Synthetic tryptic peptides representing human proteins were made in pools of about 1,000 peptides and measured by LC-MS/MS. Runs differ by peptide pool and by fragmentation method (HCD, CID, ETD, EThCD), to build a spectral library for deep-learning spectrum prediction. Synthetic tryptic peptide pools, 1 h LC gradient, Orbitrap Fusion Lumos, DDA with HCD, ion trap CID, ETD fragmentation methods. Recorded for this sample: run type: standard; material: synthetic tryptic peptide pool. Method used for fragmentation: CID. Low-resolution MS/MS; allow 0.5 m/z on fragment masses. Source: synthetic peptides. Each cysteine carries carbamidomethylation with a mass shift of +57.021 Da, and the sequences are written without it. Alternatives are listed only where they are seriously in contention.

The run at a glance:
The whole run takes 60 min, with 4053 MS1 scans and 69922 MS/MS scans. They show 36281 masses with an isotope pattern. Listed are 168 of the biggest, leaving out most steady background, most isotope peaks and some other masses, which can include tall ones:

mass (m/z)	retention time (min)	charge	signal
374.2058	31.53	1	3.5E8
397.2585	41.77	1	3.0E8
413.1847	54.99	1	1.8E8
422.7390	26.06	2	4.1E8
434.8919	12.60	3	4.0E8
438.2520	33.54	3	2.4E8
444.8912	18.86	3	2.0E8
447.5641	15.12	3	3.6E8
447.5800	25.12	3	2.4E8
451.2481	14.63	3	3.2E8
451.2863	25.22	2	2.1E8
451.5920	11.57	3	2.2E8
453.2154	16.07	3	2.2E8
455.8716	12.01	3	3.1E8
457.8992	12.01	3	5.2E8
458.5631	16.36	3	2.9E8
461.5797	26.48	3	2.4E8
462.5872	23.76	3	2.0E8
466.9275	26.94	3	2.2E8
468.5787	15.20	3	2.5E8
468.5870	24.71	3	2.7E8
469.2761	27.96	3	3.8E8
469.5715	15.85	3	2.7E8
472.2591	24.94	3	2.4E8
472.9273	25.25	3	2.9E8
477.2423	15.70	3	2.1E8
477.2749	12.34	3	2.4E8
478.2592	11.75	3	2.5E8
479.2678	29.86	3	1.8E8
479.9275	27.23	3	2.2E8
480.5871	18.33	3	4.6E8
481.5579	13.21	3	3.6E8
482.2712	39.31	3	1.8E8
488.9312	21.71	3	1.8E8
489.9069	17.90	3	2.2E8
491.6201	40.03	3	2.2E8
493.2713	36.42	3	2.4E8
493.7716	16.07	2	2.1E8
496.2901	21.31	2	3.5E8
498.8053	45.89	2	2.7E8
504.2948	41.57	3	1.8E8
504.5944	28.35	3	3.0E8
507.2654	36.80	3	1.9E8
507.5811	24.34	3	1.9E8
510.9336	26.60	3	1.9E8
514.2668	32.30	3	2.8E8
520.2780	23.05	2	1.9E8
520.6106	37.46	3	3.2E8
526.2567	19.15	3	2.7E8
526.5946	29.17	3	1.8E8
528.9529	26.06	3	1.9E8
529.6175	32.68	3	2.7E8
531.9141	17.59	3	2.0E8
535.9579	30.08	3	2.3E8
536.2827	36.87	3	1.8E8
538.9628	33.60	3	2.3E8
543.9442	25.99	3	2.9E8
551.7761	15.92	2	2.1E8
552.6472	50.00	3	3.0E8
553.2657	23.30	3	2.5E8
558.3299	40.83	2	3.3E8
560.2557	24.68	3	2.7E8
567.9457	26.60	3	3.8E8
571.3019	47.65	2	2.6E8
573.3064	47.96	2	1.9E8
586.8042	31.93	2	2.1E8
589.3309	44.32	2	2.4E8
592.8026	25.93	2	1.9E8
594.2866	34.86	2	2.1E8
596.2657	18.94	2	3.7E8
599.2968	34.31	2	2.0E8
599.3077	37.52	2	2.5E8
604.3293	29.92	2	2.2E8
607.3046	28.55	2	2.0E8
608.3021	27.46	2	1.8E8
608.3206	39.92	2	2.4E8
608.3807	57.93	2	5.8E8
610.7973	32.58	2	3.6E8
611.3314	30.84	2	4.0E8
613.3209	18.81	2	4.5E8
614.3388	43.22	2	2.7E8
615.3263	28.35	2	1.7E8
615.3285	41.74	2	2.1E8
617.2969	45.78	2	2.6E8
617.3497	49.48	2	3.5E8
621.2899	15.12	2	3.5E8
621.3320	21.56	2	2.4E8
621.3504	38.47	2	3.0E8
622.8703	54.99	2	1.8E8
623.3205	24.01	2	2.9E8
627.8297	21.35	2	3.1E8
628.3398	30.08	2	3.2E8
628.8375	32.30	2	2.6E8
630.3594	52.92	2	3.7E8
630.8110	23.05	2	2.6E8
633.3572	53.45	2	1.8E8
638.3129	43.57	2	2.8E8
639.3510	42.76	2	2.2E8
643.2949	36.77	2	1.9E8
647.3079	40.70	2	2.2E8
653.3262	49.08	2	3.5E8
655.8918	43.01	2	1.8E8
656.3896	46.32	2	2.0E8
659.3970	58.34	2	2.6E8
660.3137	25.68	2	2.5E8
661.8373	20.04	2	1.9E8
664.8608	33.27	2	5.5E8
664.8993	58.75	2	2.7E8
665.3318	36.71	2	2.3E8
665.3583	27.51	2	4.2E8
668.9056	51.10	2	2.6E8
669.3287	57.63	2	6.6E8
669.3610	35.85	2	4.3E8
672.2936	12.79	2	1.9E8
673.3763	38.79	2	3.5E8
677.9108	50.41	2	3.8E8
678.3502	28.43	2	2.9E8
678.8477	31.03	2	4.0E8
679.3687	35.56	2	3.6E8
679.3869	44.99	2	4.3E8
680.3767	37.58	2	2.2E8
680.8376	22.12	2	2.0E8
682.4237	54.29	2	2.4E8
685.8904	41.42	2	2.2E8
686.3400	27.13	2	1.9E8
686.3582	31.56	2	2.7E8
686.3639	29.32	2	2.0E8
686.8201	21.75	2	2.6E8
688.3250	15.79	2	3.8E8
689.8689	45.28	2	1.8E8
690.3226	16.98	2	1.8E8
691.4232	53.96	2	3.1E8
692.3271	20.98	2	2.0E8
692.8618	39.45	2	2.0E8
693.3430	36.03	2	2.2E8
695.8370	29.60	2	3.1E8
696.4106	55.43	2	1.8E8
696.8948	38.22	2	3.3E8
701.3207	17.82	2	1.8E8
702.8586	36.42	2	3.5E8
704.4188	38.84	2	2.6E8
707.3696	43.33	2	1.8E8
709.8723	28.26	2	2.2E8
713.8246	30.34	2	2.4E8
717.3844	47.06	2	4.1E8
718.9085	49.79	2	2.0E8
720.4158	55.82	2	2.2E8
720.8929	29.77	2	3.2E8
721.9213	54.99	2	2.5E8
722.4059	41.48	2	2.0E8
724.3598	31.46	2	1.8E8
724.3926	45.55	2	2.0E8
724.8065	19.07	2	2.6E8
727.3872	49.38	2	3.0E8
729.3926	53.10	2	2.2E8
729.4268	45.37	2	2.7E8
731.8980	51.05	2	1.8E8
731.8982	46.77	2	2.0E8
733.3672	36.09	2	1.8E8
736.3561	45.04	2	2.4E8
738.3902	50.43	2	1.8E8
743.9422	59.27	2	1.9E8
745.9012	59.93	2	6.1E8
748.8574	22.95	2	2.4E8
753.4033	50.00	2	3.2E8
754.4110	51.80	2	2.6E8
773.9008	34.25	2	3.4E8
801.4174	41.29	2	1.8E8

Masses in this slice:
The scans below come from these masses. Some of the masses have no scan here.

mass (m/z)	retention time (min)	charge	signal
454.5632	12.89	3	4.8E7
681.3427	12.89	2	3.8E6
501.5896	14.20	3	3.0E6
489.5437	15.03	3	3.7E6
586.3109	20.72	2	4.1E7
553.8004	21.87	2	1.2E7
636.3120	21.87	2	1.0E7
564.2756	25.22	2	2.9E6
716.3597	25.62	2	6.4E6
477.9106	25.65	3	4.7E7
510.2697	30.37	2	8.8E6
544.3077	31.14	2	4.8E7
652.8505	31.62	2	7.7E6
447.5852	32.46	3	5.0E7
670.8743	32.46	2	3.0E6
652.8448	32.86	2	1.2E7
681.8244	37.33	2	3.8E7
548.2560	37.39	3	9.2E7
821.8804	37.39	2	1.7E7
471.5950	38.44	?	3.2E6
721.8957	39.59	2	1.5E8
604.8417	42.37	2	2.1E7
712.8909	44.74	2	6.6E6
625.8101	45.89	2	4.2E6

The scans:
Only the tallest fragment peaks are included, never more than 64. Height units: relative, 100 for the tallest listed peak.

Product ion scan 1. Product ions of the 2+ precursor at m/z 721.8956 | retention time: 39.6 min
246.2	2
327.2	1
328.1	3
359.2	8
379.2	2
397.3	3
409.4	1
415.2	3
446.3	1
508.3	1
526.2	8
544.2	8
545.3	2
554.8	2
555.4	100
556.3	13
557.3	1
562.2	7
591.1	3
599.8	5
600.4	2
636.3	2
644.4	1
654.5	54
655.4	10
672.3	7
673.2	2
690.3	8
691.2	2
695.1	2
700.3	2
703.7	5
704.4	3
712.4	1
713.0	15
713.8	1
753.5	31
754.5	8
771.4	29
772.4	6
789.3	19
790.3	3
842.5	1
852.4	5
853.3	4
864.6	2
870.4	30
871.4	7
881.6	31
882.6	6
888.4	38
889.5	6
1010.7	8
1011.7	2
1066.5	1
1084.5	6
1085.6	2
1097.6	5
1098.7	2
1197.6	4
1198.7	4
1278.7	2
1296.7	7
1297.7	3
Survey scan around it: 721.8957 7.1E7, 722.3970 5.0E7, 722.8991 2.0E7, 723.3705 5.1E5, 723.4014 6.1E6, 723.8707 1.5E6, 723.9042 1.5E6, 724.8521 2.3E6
Best hit: EDTSEQVVPVLVK - 99%
Annotated peaks: y2 at 246.2 | y3 at 359.2 | y5 at 555.4 | y6 at 654.5 | y7 at 753.5 | y8 at 881.6 | y9 at 1010.7 | y10 at 1097.6 | y11 at 1198.7 | b5 at 562.2 | b6 at 690.3 | b7 at 789.3 | b8 at 888.4 | b10 at 1084.5 | b11 at 1197.6 | y8-NH3 at 864.6 | b3-H2O at 328.1 | b4-H2O at 415.2 | b5-H2O at 544.2 | b6-H2O at 672.3 | b7-H2O at 771.4 | b8-H2O at 870.4 | b10-H2O at 1066.5 | b12-H2O at 1278.7 | precursor-H2O^2+ at 713.0 | b5-H2O M+1 at 545.3 | y5 M+1 at 556.3 | y6 M+1 at 655.4 | b6 M+1 at 691.2 | y7 M+1 at 754.5 | b7 M+1 at 790.3 | y8 M+1 at 882.6 | b8 M+1 at 889.5 | y9 M+1 at 1011.7 | b10 M+1 at 1085.6 | y10 M+1 at 1098.7

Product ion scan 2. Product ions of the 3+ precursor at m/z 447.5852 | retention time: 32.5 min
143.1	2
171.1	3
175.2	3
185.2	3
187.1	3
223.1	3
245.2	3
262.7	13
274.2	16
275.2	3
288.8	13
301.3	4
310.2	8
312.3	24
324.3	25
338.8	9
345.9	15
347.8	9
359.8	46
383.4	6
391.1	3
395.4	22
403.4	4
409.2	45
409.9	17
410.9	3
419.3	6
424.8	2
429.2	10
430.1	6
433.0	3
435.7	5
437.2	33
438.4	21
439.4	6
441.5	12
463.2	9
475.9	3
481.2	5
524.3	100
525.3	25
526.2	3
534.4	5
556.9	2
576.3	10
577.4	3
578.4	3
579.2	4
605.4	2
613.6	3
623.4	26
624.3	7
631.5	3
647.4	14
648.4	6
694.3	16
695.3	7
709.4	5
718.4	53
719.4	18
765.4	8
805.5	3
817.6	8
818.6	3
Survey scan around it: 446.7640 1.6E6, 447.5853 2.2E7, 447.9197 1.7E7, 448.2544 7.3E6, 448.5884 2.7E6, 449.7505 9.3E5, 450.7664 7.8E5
Best hit: PIHDIAAVSYVR - 99%
Annotated peaks: y1 at 175.2 | y2 at 274.2 | y3 at 437.2 | y4 at 524.3 | y4^2+ at 262.7 | y5 at 623.4 | y5^2+ at 312.3 | y6 at 694.3 | y6^2+ at 347.8 | y7 at 765.4 | y7^2+ at 383.4 | b4 at 463.2 | b5 at 576.3 | b5^2+ at 288.8 | b6 at 647.4 | b6^2+ at 324.3 | b7 at 718.4 | b7^2+ at 359.8 | b8 at 817.6 | b8^2+ at 409.2 | b10^2+ at 534.4 | y5-H2O at 605.4 | y6-H2O^2+ at 338.8 | y4 M+1 at 525.3 | b5 M+1 at 577.4 | y5 M+1 at 624.3 | b6 M+1 at 648.4 | y6 M+1 at 695.3 | b7 M+1 at 719.4 | b8 M+1 at 818.6

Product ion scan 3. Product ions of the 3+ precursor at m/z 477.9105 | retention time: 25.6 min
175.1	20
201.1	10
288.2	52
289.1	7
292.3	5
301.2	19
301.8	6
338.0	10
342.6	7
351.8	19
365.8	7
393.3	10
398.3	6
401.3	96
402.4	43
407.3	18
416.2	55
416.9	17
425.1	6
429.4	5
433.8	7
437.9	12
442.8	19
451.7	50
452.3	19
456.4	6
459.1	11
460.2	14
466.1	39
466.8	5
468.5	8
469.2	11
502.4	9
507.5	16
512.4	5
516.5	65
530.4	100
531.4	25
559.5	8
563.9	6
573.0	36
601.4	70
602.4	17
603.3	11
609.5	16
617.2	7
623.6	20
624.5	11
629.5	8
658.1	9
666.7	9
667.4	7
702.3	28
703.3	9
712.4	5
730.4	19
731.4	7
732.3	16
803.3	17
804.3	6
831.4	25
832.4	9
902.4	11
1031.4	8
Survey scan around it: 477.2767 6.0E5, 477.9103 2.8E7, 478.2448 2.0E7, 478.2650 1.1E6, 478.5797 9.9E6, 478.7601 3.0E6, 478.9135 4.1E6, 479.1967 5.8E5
Best hit: VDRDSEEAEIIR - 99%
Annotated peaks: y1 at 175.1 | y2 at 288.2 | y3 at 401.3 | y3^2+ at 201.1 | y4 at 530.4 | y5 at 601.4 | y5^2+ at 301.2 | y6 at 730.4 | y6^2+ at 365.8 | y10^2+ at 609.5 | y11^2+ at 666.7 | b6 at 702.3 | b6^2+ at 351.8 | b7 at 831.4 | b7^2+ at 416.2 | b8 at 902.4 | b8^2+ at 451.7 | b9 at 1031.4 | b9^2+ at 516.5 | b10^2+ at 573.0 | b11^2+ at 629.5 | y4-H2O at 512.4 | y6-H2O at 712.4 | b4-NH3 at 469.2 | b6-H2O^2+ at 342.6 | b7-H2O^2+ at 407.3 | b8-H2O^2+ at 442.8 | b10-H2O^2+ at 563.9 | y5 M+1 at 602.4 | b6 M+1 at 703.3 | y6 M+1 at 731.4 | b7 M+1 at 832.4

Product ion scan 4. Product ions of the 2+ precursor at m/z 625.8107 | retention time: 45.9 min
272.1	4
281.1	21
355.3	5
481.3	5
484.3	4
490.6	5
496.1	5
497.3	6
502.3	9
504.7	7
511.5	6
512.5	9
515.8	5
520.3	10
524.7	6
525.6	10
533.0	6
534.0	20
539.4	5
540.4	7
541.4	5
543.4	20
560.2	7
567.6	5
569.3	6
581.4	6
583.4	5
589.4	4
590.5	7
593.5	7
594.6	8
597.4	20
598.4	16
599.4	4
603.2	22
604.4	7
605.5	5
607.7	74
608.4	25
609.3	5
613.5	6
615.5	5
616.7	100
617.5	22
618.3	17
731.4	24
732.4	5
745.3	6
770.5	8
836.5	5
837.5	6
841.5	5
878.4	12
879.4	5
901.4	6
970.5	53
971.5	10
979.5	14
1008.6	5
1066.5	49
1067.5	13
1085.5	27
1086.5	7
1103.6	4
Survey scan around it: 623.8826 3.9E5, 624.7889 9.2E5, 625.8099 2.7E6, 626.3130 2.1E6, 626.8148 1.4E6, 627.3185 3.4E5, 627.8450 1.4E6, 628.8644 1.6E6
Best hit: ALSTFIHAEDF - 99%
Annotated peaks: y2 at 281.1 | y6 at 731.4 | y7 at 878.4 | y8 at 979.5 | y9 at 1066.5 | y9^2+ at 534.0 | b3 at 272.1 | b5 at 520.3 | b7 at 770.5 | b8 at 841.5 | b9 at 970.5 | b10 at 1085.5 | b10^2+ at 543.4 | b4-H2O at 355.3 | b5-H2O at 502.3 | precursor-H2O^2+ at 616.7 | y6 M+1 at 732.4 | y7 M+1 at 879.4 | b9 M+1 at 971.5 | b10 M+1 at 1086.5

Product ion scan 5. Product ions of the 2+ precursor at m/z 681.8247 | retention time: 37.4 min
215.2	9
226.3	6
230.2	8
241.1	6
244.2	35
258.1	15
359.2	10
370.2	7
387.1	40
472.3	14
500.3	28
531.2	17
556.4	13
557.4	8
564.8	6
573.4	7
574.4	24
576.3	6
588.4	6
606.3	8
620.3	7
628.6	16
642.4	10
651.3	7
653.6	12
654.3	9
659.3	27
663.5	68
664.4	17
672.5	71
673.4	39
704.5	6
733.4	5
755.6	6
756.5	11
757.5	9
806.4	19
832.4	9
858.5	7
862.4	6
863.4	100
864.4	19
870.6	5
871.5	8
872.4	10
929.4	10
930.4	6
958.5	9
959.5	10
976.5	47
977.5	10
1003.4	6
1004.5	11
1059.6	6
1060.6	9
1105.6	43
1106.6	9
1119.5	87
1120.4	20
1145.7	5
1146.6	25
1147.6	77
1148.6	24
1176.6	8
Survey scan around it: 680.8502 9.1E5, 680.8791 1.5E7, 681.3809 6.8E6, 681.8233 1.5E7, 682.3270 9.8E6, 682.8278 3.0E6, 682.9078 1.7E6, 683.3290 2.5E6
Best hit: WAEIGFQGDDPK - 99%
Annotated peaks: y2 at 244.2 | y3 at 359.2 | y5 at 531.2 | y6 at 659.3 | y7 at 806.4 | y8 at 863.4 | y9 at 976.5 | y10 at 1105.6 | y11 at 1176.6 | b2 at 258.1 | b3 at 387.1 | b4 at 500.3 | b6 at 704.5 | b7 at 832.4 | b9 at 1004.5 | b10 at 1119.5 | y2-H2O at 226.3 | y9-H2O at 958.5 | b2-NH3 at 241.1 | b8-H2O at 871.5 | b8-NH3 at 872.4 | a2 at 230.2 | a4 at 472.3 | precursor-H2O^2+ at 672.5 | y8 M+1 at 864.4 | y9 M+1 at 977.5 | y10 M+1 at 1106.6 | b10 M+1 at 1120.4

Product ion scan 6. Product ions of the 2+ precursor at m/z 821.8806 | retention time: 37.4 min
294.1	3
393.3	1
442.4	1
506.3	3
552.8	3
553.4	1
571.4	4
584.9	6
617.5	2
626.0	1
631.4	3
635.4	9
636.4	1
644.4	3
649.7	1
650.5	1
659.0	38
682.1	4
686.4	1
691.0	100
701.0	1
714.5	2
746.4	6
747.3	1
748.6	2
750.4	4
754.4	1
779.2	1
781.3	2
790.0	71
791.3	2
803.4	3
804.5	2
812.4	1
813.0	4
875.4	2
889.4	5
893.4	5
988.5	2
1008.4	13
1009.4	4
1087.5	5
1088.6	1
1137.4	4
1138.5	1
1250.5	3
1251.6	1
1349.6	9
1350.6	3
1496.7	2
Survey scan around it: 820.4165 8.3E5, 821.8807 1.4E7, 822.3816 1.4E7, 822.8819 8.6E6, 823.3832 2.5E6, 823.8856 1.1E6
Best hit: FDPDRFDDELVM(+15.99)K - 99%
Annotated peaks: y2 at 294.1 | y3 at 393.3 | y4 at 506.3 | y5 at 635.4 | y9^2+ at 584.9 | y11^2+ at 691.0 | b5 at 631.4 | b7 at 893.4 | b8 at 1008.4 | b9 at 1137.4 | b10 at 1250.5 | b11 at 1349.6 | b12 at 1496.7 | b7-H2O at 875.4 | precursor-H2O^2+ at 813.0 | y5 M+1 at 636.4 | b8 M+1 at 1009.4 | b9 M+1 at 1138.5 | b10 M+1 at 1251.6 | b11 M+1 at 1350.6

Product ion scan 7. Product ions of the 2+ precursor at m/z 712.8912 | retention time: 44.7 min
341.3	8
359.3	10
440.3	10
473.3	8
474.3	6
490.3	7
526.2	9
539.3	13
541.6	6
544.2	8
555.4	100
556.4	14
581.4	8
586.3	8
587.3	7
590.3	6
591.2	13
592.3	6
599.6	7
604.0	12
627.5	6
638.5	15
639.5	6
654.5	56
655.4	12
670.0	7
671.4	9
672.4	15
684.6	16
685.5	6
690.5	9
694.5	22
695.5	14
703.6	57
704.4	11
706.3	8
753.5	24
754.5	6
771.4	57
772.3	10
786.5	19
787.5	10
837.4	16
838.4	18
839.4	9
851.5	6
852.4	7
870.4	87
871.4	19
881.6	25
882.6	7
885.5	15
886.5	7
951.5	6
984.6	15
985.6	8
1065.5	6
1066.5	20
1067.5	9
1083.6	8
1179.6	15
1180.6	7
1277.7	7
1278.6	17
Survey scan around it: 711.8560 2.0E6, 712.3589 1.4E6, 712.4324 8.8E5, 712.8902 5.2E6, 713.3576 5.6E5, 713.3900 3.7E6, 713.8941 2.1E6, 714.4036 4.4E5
Best hit: EDTS(-18.01)EQVVPVLVK - 20% or ED(-18.01)TSEQVVPVLVK - 20% or EDT(-18.01)SEQVVPVLVK - 20% or EDTSE(-18.01)QVVPVLVK - 20%
Too few site-determining ions to place the modification firmly.
Annotated peaks (top candidate): y3 at 359.3 | y5 at 555.4 | y6 at 654.5 | y7 at 753.5 | y8 at 881.6 | b5 at 544.2 | b6 at 672.4 | b7 at 771.4 | b8 at 870.4 | b10 at 1066.5 | b11 at 1179.6 | b12 at 1278.6 | y3-H2O at 341.3 | y4-H2O at 440.3 | y12-H2O at 1277.7 | b5-H2O at 526.2 | b8-H2O at 852.4 | precursor-H2O^2+ at 703.6 | y5 M+1 at 556.4 | y6 M+1 at 655.4 | y7 M+1 at 754.5 | b7 M+1 at 772.3 | b8 M+1 at 871.4 | y8 M+1 at 882.6 | b10 M+1 at 1067.5 | b11 M+1 at 1180.6

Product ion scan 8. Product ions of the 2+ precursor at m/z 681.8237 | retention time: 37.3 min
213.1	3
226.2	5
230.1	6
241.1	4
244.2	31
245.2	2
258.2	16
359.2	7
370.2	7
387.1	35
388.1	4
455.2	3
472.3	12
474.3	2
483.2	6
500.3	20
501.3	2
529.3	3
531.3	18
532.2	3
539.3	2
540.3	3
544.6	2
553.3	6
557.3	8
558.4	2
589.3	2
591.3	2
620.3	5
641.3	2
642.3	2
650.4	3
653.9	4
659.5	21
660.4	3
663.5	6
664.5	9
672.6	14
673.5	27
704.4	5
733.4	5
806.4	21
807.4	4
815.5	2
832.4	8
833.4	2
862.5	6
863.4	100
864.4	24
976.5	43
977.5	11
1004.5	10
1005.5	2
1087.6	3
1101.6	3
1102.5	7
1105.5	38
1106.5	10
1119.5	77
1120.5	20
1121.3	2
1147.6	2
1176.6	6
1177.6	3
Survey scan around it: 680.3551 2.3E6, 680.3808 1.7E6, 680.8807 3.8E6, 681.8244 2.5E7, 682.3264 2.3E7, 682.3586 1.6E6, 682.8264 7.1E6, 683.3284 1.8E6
Same precursor as scan 5 and at about the same time. Shared peaks include scan 5's y2, y5, y6, y7, y8, y9, y10 and y11.
Best hit: WAEIGFQGDDPK - 99%
Annotated peaks: y2 at 244.2 | y4 at 474.3 | y5 at 531.3 | y6 at 659.5 | y7 at 806.4 | y8 at 863.4 | y9 at 976.5 | y10 at 1105.5 | y10^2+ at 553.3 | y11 at 1176.6 | b2 at 258.2 | b3 at 387.1 | b4 at 500.3 | b5 at 557.3 | b6 at 704.4 | b7 at 832.4 | b9 at 1004.5 | b10 at 1119.5 | y2-H2O at 226.2 | y6-H2O at 641.3 | y6-NH3 at 642.3 | y10-H2O at 1087.6 | b2-NH3 at 241.1 | b3-NH3 at 370.2 | b5-H2O at 539.3 | b5-NH3 at 540.3 | b7-NH3 at 815.5 | b10-H2O at 1101.6 | b10-NH3 at 1102.5 | a2 at 230.1 | a4 at 472.3 | a5 at 529.3 | precursor-H2O^2+ at 672.6 | b3 M+1 at 388.1 | b4 M+1 at 501.3 | y5 M+1 at 532.2 | b5 M+1 at 558.4 | y6 M+1 at 660.4 | y7 M+1 at 807.4 | b7 M+1 at 833.4 | y8 M+1 at 864.4 | y9 M+1 at 977.5 | b9 M+1 at 1005.5 | y10 M+1 at 1106.5 | b10 M+1 at 1120.5 | y11 M+1 at 1177.6

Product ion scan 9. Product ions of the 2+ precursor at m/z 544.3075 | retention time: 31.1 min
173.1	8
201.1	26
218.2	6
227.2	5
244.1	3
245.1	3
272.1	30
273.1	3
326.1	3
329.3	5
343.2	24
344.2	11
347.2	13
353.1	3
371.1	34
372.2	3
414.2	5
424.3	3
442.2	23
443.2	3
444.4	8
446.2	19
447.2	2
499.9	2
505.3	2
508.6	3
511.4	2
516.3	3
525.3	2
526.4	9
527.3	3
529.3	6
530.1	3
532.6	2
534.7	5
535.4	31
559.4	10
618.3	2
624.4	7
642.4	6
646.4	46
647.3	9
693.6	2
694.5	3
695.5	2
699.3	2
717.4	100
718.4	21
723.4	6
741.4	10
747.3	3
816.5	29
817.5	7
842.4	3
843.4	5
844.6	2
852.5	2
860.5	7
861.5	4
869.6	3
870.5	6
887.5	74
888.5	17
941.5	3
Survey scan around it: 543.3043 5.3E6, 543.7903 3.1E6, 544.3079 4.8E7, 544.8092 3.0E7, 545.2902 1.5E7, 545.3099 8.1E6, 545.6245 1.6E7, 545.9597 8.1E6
Best hit: AEAVASIVEAK - 99%
Annotated peaks: y2 at 218.2 | y3 at 347.2 | y4 at 446.2 | y5 at 559.4 | y6 at 646.4 | y7 at 717.4 | y8 at 816.5 | y9 at 887.5 | y9^2+ at 444.4 | b2 at 201.1 | b3 at 272.1 | b4 at 371.1 | b5 at 442.2 | b6 at 529.3 | b7 at 642.4 | b8 at 741.4 | b10 at 941.5 | y3-H2O at 329.3 | y7-H2O at 699.3 | y9-H2O at 869.6 | b4-H2O at 353.1 | b5-H2O at 424.3 | b7-H2O at 624.4 | b8-H2O at 723.4 | b9-H2O at 852.5 | a2 at 173.1 | a3 at 244.1 | a4 at 343.2 | a5 at 414.2 | a9 at 842.4 | precursor-H2O^2+ at 535.4 | b4 M+1 at 372.2 | b5 M+1 at 443.2 | y4 M+1 at 447.2 | b6 M+1 at 530.1 | y6 M+1 at 647.3 | y7 M+1 at 718.4 | y8 M+1 at 817.5 | y9 M+1 at 888.5

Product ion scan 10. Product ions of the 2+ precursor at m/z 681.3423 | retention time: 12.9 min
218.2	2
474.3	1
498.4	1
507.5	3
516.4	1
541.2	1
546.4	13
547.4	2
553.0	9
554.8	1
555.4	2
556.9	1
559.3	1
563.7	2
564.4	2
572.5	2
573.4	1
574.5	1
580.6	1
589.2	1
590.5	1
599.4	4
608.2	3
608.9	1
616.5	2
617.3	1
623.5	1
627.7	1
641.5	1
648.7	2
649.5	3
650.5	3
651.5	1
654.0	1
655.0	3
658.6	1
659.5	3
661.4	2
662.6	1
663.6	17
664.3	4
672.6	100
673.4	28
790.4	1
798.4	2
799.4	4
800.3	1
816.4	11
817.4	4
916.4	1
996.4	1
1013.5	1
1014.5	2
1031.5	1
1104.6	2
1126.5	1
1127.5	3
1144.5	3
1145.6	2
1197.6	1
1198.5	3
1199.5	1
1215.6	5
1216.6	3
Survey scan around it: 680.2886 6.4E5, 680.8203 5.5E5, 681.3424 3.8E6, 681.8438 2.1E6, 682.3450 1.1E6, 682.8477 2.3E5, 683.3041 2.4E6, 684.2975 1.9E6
Best hit: QETGREDGGTLAK - 99%
Annotated peaks: y6 at 546.4 | y11^2+ at 553.0 | b7 at 816.4 | b11 at 1144.5 | b7-H2O at 798.4 | b7-NH3 at 799.4 | b10-NH3 at 1014.5 | b11-NH3 at 1127.5 | b12-NH3 at 1198.5 | precursor-H2O^2+ at 672.6 | y6 M+1 at 547.4 | b7-NH3 M+1 at 800.3 | b7 M+1 at 817.4 | b11 M+1 at 1145.6 | b12-NH3 M+1 at 1199.5

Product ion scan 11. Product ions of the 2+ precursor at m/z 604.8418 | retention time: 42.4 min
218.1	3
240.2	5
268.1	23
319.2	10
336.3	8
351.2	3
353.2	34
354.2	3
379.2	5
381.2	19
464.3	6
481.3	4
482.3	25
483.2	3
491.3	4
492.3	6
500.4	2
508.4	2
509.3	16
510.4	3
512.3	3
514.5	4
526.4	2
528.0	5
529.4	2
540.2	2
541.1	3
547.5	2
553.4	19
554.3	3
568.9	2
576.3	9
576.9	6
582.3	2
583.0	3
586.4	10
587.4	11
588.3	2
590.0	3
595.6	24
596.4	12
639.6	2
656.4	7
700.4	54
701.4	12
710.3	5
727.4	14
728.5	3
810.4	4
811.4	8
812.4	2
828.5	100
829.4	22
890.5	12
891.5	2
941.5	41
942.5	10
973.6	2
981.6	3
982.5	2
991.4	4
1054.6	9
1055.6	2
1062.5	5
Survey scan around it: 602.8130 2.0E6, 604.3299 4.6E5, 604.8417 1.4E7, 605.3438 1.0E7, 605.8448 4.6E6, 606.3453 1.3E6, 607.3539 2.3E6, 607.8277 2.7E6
Best hit: GPLLQFAYTAK - 99%
Annotated peaks: y2 at 218.1 | y3 at 319.2 | y4 at 482.3 | y5 at 553.4 | y6 at 700.4 | y7 at 828.5 | y8 at 941.5 | y9 at 1054.6 | y10^2+ at 576.3 | b3 at 268.1 | b4 at 381.2 | b5 at 509.3 | b6 at 656.4 | b7 at 727.4 | b8 at 890.5 | b10 at 1062.5 | y4-H2O at 464.3 | y7-H2O at 810.4 | y7-NH3 at 811.4 | b5-H2O at 491.3 | b5-NH3 at 492.3 | b7-NH3 at 710.3 | b9-H2O at 973.6 | a3 at 240.2 | a4 at 353.2 | a5 at 481.3 | precursor-H2O^2+ at 595.6 | y4 M+1 at 483.2 | b5 M+1 at 510.4 | y5 M+1 at 554.3 | y6 M+1 at 701.4 | b7 M+1 at 728.5 | y7-NH3 M+1 at 812.4 | y7 M+1 at 829.4 | b8 M+1 at 891.5 | y8 M+1 at 942.5 | y9 M+1 at 1055.6

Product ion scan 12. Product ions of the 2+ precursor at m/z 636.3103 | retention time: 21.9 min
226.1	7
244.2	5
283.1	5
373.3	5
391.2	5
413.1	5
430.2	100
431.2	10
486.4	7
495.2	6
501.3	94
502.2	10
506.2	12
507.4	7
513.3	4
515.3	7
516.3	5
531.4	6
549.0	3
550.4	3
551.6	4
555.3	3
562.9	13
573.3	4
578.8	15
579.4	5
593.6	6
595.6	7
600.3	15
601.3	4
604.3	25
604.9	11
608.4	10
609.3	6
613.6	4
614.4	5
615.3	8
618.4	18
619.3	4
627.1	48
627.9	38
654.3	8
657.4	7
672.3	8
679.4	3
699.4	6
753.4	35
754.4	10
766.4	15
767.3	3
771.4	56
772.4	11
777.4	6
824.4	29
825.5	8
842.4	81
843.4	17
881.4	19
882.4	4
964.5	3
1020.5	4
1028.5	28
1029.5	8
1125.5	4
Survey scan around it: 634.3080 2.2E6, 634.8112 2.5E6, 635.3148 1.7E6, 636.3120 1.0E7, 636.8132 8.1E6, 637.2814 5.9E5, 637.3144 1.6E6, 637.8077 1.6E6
Best hit: EKADEVVAPGQE - 80%
Annotated peaks: y4 at 430.2 | y5 at 501.3 | y6 at 600.3 | y7 at 699.4 | b5 at 573.3 | b6 at 672.3 | b7 at 771.4 | b8 at 842.4 | y4-NH3 at 413.1 | y11-NH3 at 1125.5 | b5-H2O at 555.3 | b6-H2O at 654.3 | b7-H2O at 753.4 | b8-H2O at 824.4 | b11^2+ or y11-H2O^2+ at 562.9 | precursor-H2O^2+ at 627.1 | y4 M+1 at 431.2 | y5 M+1 at 502.2 | y6 M+1 at 601.3 | b7 M+1 at 772.4 | b8 M+1 at 843.4

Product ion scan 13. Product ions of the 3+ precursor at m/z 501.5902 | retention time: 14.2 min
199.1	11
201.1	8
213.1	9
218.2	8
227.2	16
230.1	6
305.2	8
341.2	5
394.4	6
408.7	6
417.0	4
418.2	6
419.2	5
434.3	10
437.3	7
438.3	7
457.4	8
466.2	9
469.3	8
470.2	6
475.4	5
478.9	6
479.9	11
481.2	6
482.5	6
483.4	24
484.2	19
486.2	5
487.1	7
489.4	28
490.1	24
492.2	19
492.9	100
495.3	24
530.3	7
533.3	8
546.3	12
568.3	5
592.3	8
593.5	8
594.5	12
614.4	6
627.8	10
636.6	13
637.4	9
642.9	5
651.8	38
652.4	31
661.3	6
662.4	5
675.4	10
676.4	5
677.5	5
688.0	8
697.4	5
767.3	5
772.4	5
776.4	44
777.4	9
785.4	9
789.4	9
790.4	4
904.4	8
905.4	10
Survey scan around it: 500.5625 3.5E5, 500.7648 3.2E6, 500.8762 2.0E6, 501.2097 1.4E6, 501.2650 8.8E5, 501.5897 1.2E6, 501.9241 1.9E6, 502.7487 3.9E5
Best hit: unknown

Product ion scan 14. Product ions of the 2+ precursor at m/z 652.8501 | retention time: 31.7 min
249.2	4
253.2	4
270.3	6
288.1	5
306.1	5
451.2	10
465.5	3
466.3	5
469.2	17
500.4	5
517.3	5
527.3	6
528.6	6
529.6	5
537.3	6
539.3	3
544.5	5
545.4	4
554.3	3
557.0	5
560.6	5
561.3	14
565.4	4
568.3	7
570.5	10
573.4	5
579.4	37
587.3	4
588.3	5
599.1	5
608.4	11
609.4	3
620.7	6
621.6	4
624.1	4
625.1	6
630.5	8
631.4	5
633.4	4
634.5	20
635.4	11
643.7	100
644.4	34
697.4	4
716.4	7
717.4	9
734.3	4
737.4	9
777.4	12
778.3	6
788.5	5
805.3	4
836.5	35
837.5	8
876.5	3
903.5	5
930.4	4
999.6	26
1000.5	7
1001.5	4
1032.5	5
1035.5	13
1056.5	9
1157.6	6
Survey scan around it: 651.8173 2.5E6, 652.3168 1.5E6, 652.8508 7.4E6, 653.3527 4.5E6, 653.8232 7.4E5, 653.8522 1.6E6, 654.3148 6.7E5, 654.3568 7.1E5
Best hit: LRPVAAEVYGTE - 99%
Annotated peaks: y2 at 249.2 | y3 at 306.1 | y4 at 469.2 | y5 at 568.3 | y6 at 697.4 | y10 at 1035.5 | b2 at 270.3 | b4 at 466.3 | b5 at 537.3 | b6 at 608.4 | b7 at 737.4 | b8 at 836.5 | b9 at 999.6 | b10 at 1056.5 | b11 at 1157.6 | b11^2+ at 579.4 | y3-H2O at 288.1 | y4-H2O at 451.2 | b2-NH3 at 253.2 | b11-H2O^2+ at 570.5 | precursor-H2O^2+ at 643.7 | b6 M+1 at 609.4 | b8 M+1 at 837.5 | b9 M+1 at 1000.5

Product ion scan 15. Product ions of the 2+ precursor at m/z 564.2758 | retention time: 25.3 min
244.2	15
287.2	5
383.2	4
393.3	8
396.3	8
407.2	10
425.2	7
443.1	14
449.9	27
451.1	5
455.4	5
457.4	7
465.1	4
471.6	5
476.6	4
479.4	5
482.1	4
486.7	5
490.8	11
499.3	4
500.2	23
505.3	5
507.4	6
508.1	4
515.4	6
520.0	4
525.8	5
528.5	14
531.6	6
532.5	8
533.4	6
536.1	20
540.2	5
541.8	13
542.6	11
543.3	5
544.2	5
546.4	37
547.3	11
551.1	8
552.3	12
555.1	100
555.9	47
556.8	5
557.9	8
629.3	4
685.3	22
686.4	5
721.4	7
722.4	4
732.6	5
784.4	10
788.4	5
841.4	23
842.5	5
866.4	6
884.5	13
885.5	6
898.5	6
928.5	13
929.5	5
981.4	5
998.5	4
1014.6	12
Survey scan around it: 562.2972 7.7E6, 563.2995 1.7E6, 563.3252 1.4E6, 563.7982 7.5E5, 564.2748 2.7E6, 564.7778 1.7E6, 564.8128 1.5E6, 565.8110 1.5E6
Best hit: AQSGVDYYPK - 99%
Annotated peaks: y2 at 244.2 | y3 at 407.2 | y5 at 685.3 | y6 at 784.4 | y7 at 841.4 | y8 at 928.5 | b3 at 287.2 | b5 at 443.1 | b7 at 721.4 | b8 at 884.5 | b9 at 981.4 | y4-H2O at 552.3 | b5-H2O at 425.2 | b6-H2O at 540.2 | b8-H2O at 866.4 | precursor-H2O^2+ at 555.1 | y5 M+1 at 686.4 | b7 M+1 at 722.4 | y7 M+1 at 842.5 | b8 M+1 at 885.5 | y8 M+1 at 929.5

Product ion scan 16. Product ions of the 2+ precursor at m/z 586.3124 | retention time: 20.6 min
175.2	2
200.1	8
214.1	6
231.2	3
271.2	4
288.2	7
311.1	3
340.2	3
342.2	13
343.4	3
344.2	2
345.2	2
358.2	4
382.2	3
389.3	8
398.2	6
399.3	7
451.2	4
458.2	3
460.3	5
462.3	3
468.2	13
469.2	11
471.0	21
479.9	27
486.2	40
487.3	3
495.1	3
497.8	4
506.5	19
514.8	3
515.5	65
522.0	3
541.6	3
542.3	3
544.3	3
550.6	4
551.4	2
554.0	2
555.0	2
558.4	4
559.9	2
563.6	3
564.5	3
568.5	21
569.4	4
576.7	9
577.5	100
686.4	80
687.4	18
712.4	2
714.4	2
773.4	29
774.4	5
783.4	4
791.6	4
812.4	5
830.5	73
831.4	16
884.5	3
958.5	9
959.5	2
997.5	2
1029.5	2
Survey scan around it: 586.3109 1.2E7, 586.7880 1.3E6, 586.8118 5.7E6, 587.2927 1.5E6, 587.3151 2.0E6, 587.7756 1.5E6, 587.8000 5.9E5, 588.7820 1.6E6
Best hit: AAAQGSPEATLR - 99%
Annotated peaks: y1 at 175.2 | y2 at 288.2 | y3 at 389.3 | y4 at 460.3 | y6 at 686.4 | y7 at 773.4 | y8 at 830.5 | y9 at 958.5 | y9^2+ at 479.9 | y10 at 1029.5 | y10^2+ at 515.5 | b3 at 214.1 | b4 at 342.2 | b5 at 399.3 | b6 at 486.2 | b8 at 712.4 | b9 at 783.4 | b10 at 884.5 | b11 at 997.5 | y2-NH3 at 271.2 | y8-H2O at 812.4 | y9-H2O^2+ at 471.0 | y10-H2O^2+ at 506.5 | b5-NH3 at 382.2 | b6-H2O at 468.2 | a6 at 458.2 | precursor-H2O^2+ at 577.5 | b6 M+1 at 487.3 | y6 M+1 at 687.4 | y7 M+1 at 774.4 | y8 M+1 at 831.4 | y9 M+1 at 959.5

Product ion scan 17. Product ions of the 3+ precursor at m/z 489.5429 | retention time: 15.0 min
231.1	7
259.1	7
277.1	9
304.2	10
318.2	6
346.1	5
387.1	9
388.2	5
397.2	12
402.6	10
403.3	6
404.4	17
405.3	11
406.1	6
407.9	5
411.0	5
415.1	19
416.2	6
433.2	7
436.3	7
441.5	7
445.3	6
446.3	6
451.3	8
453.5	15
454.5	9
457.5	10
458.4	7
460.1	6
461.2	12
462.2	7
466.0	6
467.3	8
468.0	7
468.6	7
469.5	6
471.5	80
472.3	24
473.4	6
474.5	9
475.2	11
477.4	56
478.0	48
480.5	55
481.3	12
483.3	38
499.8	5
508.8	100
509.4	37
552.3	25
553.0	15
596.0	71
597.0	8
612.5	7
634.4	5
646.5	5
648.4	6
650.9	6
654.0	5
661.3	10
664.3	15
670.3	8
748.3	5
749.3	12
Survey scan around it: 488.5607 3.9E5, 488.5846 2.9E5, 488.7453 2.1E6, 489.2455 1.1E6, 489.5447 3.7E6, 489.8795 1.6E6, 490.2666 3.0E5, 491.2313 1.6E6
Best hit: unknown

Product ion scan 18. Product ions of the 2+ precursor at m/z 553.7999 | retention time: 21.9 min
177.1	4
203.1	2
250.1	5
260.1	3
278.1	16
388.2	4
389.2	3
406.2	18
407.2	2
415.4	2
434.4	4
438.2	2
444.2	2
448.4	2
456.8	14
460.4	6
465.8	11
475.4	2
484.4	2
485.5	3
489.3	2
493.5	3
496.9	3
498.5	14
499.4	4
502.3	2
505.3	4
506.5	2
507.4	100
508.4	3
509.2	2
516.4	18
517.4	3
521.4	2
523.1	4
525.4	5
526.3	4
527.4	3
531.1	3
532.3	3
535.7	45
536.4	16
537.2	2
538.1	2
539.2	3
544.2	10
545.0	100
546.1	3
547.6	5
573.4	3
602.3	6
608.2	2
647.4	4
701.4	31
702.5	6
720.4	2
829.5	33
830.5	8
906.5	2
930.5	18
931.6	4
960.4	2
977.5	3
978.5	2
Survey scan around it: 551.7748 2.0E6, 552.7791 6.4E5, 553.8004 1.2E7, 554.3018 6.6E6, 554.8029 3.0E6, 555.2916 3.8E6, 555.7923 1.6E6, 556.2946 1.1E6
Best hit: NYKPVVQTTG - 99%
Annotated peaks: y2 at 177.1 | y5 at 505.3 | y7 at 701.4 | y8 at 829.5 | b5 at 602.3 | b8 at 930.5 | b8^2+ at 465.8 | b9^2+ at 516.4 | b8-H2O^2+ at 456.8 | b9-H2O^2+ at 507.4 | a2 at 250.1 | b2 or y3 at 278.1 | y4 or b3 at 406.2 | precursor-H2O^2+ at 545.0 | y7 M+1 at 702.5 | y8 M+1 at 830.5 | b8 M+1 at 931.6

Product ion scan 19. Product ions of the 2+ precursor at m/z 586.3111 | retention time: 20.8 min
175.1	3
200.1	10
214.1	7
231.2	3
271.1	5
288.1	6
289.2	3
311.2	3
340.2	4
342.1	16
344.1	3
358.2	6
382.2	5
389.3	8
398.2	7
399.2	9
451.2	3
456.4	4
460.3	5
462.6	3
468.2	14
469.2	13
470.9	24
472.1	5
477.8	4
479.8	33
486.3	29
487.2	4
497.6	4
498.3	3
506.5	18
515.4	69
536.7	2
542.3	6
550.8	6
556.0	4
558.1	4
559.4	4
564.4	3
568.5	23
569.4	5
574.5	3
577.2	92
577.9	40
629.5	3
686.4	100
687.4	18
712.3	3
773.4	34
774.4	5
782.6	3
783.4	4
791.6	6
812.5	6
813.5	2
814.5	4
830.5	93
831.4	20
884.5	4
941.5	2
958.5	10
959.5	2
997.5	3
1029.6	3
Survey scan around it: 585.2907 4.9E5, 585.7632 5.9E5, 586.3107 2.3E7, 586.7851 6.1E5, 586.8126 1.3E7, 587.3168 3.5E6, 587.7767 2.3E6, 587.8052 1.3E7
Same precursor as scan 16 and at about the same time. Recurring here: that scan's y4, y6, y7, y8, y9, y9^2+, y10 and y10^2+.
Best hit: AAAQGSPEATLR - 99%
Annotated peaks: y1 at 175.1 | y2 at 288.1 | y3 at 389.3 | y4 at 460.3 | y6 at 686.4 | y7 at 773.4 | y8 at 830.5 | y9 at 958.5 | y9^2+ at 479.8 | y10 at 1029.6 | y10^2+ at 515.4 | y11^2+ at 550.8 | b3 at 214.1 | b4 at 342.1 | b5 at 399.2 | b6 at 486.3 | b8 at 712.3 | b9 at 783.4 | b10 at 884.5 | b11 at 997.5 | y2-NH3 at 271.1 | y8-H2O at 812.5 | y9-NH3 at 941.5 | y9-H2O^2+ at 470.9 | y10-H2O^2+ at 506.5 | b5-NH3 at 382.2 | b6-H2O at 468.2 | precursor-H2O^2+ at 577.2 | b6 M+1 at 487.2 | y6 M+1 at 687.4 | y7 M+1 at 774.4 | y8 M+1 at 831.4 | y9 M+1 at 959.5

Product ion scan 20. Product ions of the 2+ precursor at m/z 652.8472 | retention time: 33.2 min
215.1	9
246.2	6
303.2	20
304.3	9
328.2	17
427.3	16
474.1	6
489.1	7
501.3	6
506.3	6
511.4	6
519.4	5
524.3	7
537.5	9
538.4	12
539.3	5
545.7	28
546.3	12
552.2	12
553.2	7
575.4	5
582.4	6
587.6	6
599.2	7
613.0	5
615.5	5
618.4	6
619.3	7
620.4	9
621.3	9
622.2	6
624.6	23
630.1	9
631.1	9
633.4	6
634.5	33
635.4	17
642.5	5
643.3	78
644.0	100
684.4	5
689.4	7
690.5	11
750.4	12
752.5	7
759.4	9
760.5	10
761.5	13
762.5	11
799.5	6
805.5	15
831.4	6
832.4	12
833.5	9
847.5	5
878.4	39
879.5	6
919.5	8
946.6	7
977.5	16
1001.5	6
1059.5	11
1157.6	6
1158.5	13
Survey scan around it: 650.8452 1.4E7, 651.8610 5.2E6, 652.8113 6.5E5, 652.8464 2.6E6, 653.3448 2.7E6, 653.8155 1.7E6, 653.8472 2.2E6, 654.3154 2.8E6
Best hit: DVLVQEM(+15.99)EVVK - 99%
Annotated peaks: y2 at 246.2 | y6 at 750.4 | y7 at 878.4 | y8 at 977.5 | y9^2+ at 545.7 | b2 at 215.1 | b3 at 328.2 | b4 at 427.3 | b6 at 684.4 | b7 at 831.4 | b9 at 1059.5 | b10 at 1158.5 | precursor-H2O^2+ at 644.0 | y7 M+1 at 879.5

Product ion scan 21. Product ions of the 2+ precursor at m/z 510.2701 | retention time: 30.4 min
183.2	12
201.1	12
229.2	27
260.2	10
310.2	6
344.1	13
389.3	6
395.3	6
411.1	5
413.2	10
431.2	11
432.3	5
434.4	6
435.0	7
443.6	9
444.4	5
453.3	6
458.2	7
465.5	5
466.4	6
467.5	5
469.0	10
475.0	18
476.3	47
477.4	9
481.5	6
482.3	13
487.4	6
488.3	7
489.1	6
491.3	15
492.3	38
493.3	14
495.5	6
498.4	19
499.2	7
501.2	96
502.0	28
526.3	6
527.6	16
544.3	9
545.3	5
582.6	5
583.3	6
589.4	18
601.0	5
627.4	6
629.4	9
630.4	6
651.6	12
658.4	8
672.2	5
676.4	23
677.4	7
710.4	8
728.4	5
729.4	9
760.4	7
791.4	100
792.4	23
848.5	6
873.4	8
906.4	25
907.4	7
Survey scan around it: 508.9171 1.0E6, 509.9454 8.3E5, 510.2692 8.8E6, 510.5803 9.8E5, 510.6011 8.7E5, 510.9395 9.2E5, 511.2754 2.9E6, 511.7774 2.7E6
Best hit: LDDSISEIK - 99%
Annotated peaks: y2 at 260.2 | y3 at 389.3 | y4 at 476.3 | y5 at 589.4 | y6 at 676.4 | y7 at 791.4 | y8 at 906.4 | b2 at 229.2 | b3 at 344.1 | b4 at 431.2 | b5 at 544.3 | b7 at 760.4 | b8 at 873.4 | y4-H2O at 458.2 | y6-H2O at 658.4 | b4-H2O at 413.2 | b5-H2O at 526.3 | a2 at 201.1 | precursor-H2O^2+ at 501.2 | y4 M+1 at 477.4 | y6 M+1 at 677.4 | y7 M+1 at 792.4 | y8 M+1 at 907.4

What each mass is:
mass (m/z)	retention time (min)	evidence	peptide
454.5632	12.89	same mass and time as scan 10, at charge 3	QETGREDGGTLAK
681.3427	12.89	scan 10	QETGREDGGTLAK
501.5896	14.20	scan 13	not assigned
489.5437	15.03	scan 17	not assigned
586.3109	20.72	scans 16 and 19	AAAQGSPEATLR
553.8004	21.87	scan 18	NYKPVVQTTG
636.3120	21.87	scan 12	EKADEVVAPGQE (uncertain)
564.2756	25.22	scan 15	AQSGVDYYPK
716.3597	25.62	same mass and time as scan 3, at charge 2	VDRDSEEAEIIR
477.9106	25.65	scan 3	VDRDSEEAEIIR
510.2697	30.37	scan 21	LDDSISEIK
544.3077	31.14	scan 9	AEAVASIVEAK
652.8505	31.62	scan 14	LRPVAAEVYGTE
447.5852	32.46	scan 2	PIHDIAAVSYVR
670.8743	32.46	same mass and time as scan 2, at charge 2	PIHDIAAVSYVR
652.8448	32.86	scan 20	DVLVQEM(+15.99)EVVK
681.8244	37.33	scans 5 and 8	WAEIGFQGDDPK
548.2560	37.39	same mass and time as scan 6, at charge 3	FDPDRFDDELVM(+15.99)K
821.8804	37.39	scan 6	FDPDRFDDELVM(+15.99)K
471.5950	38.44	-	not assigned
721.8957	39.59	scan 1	EDTSEQVVPVLVK
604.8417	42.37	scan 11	GPLLQFAYTAK
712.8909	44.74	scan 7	EDTS(-18.01)EQVVPVLVK (only a guess)
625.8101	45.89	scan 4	ALSTFIHAEDF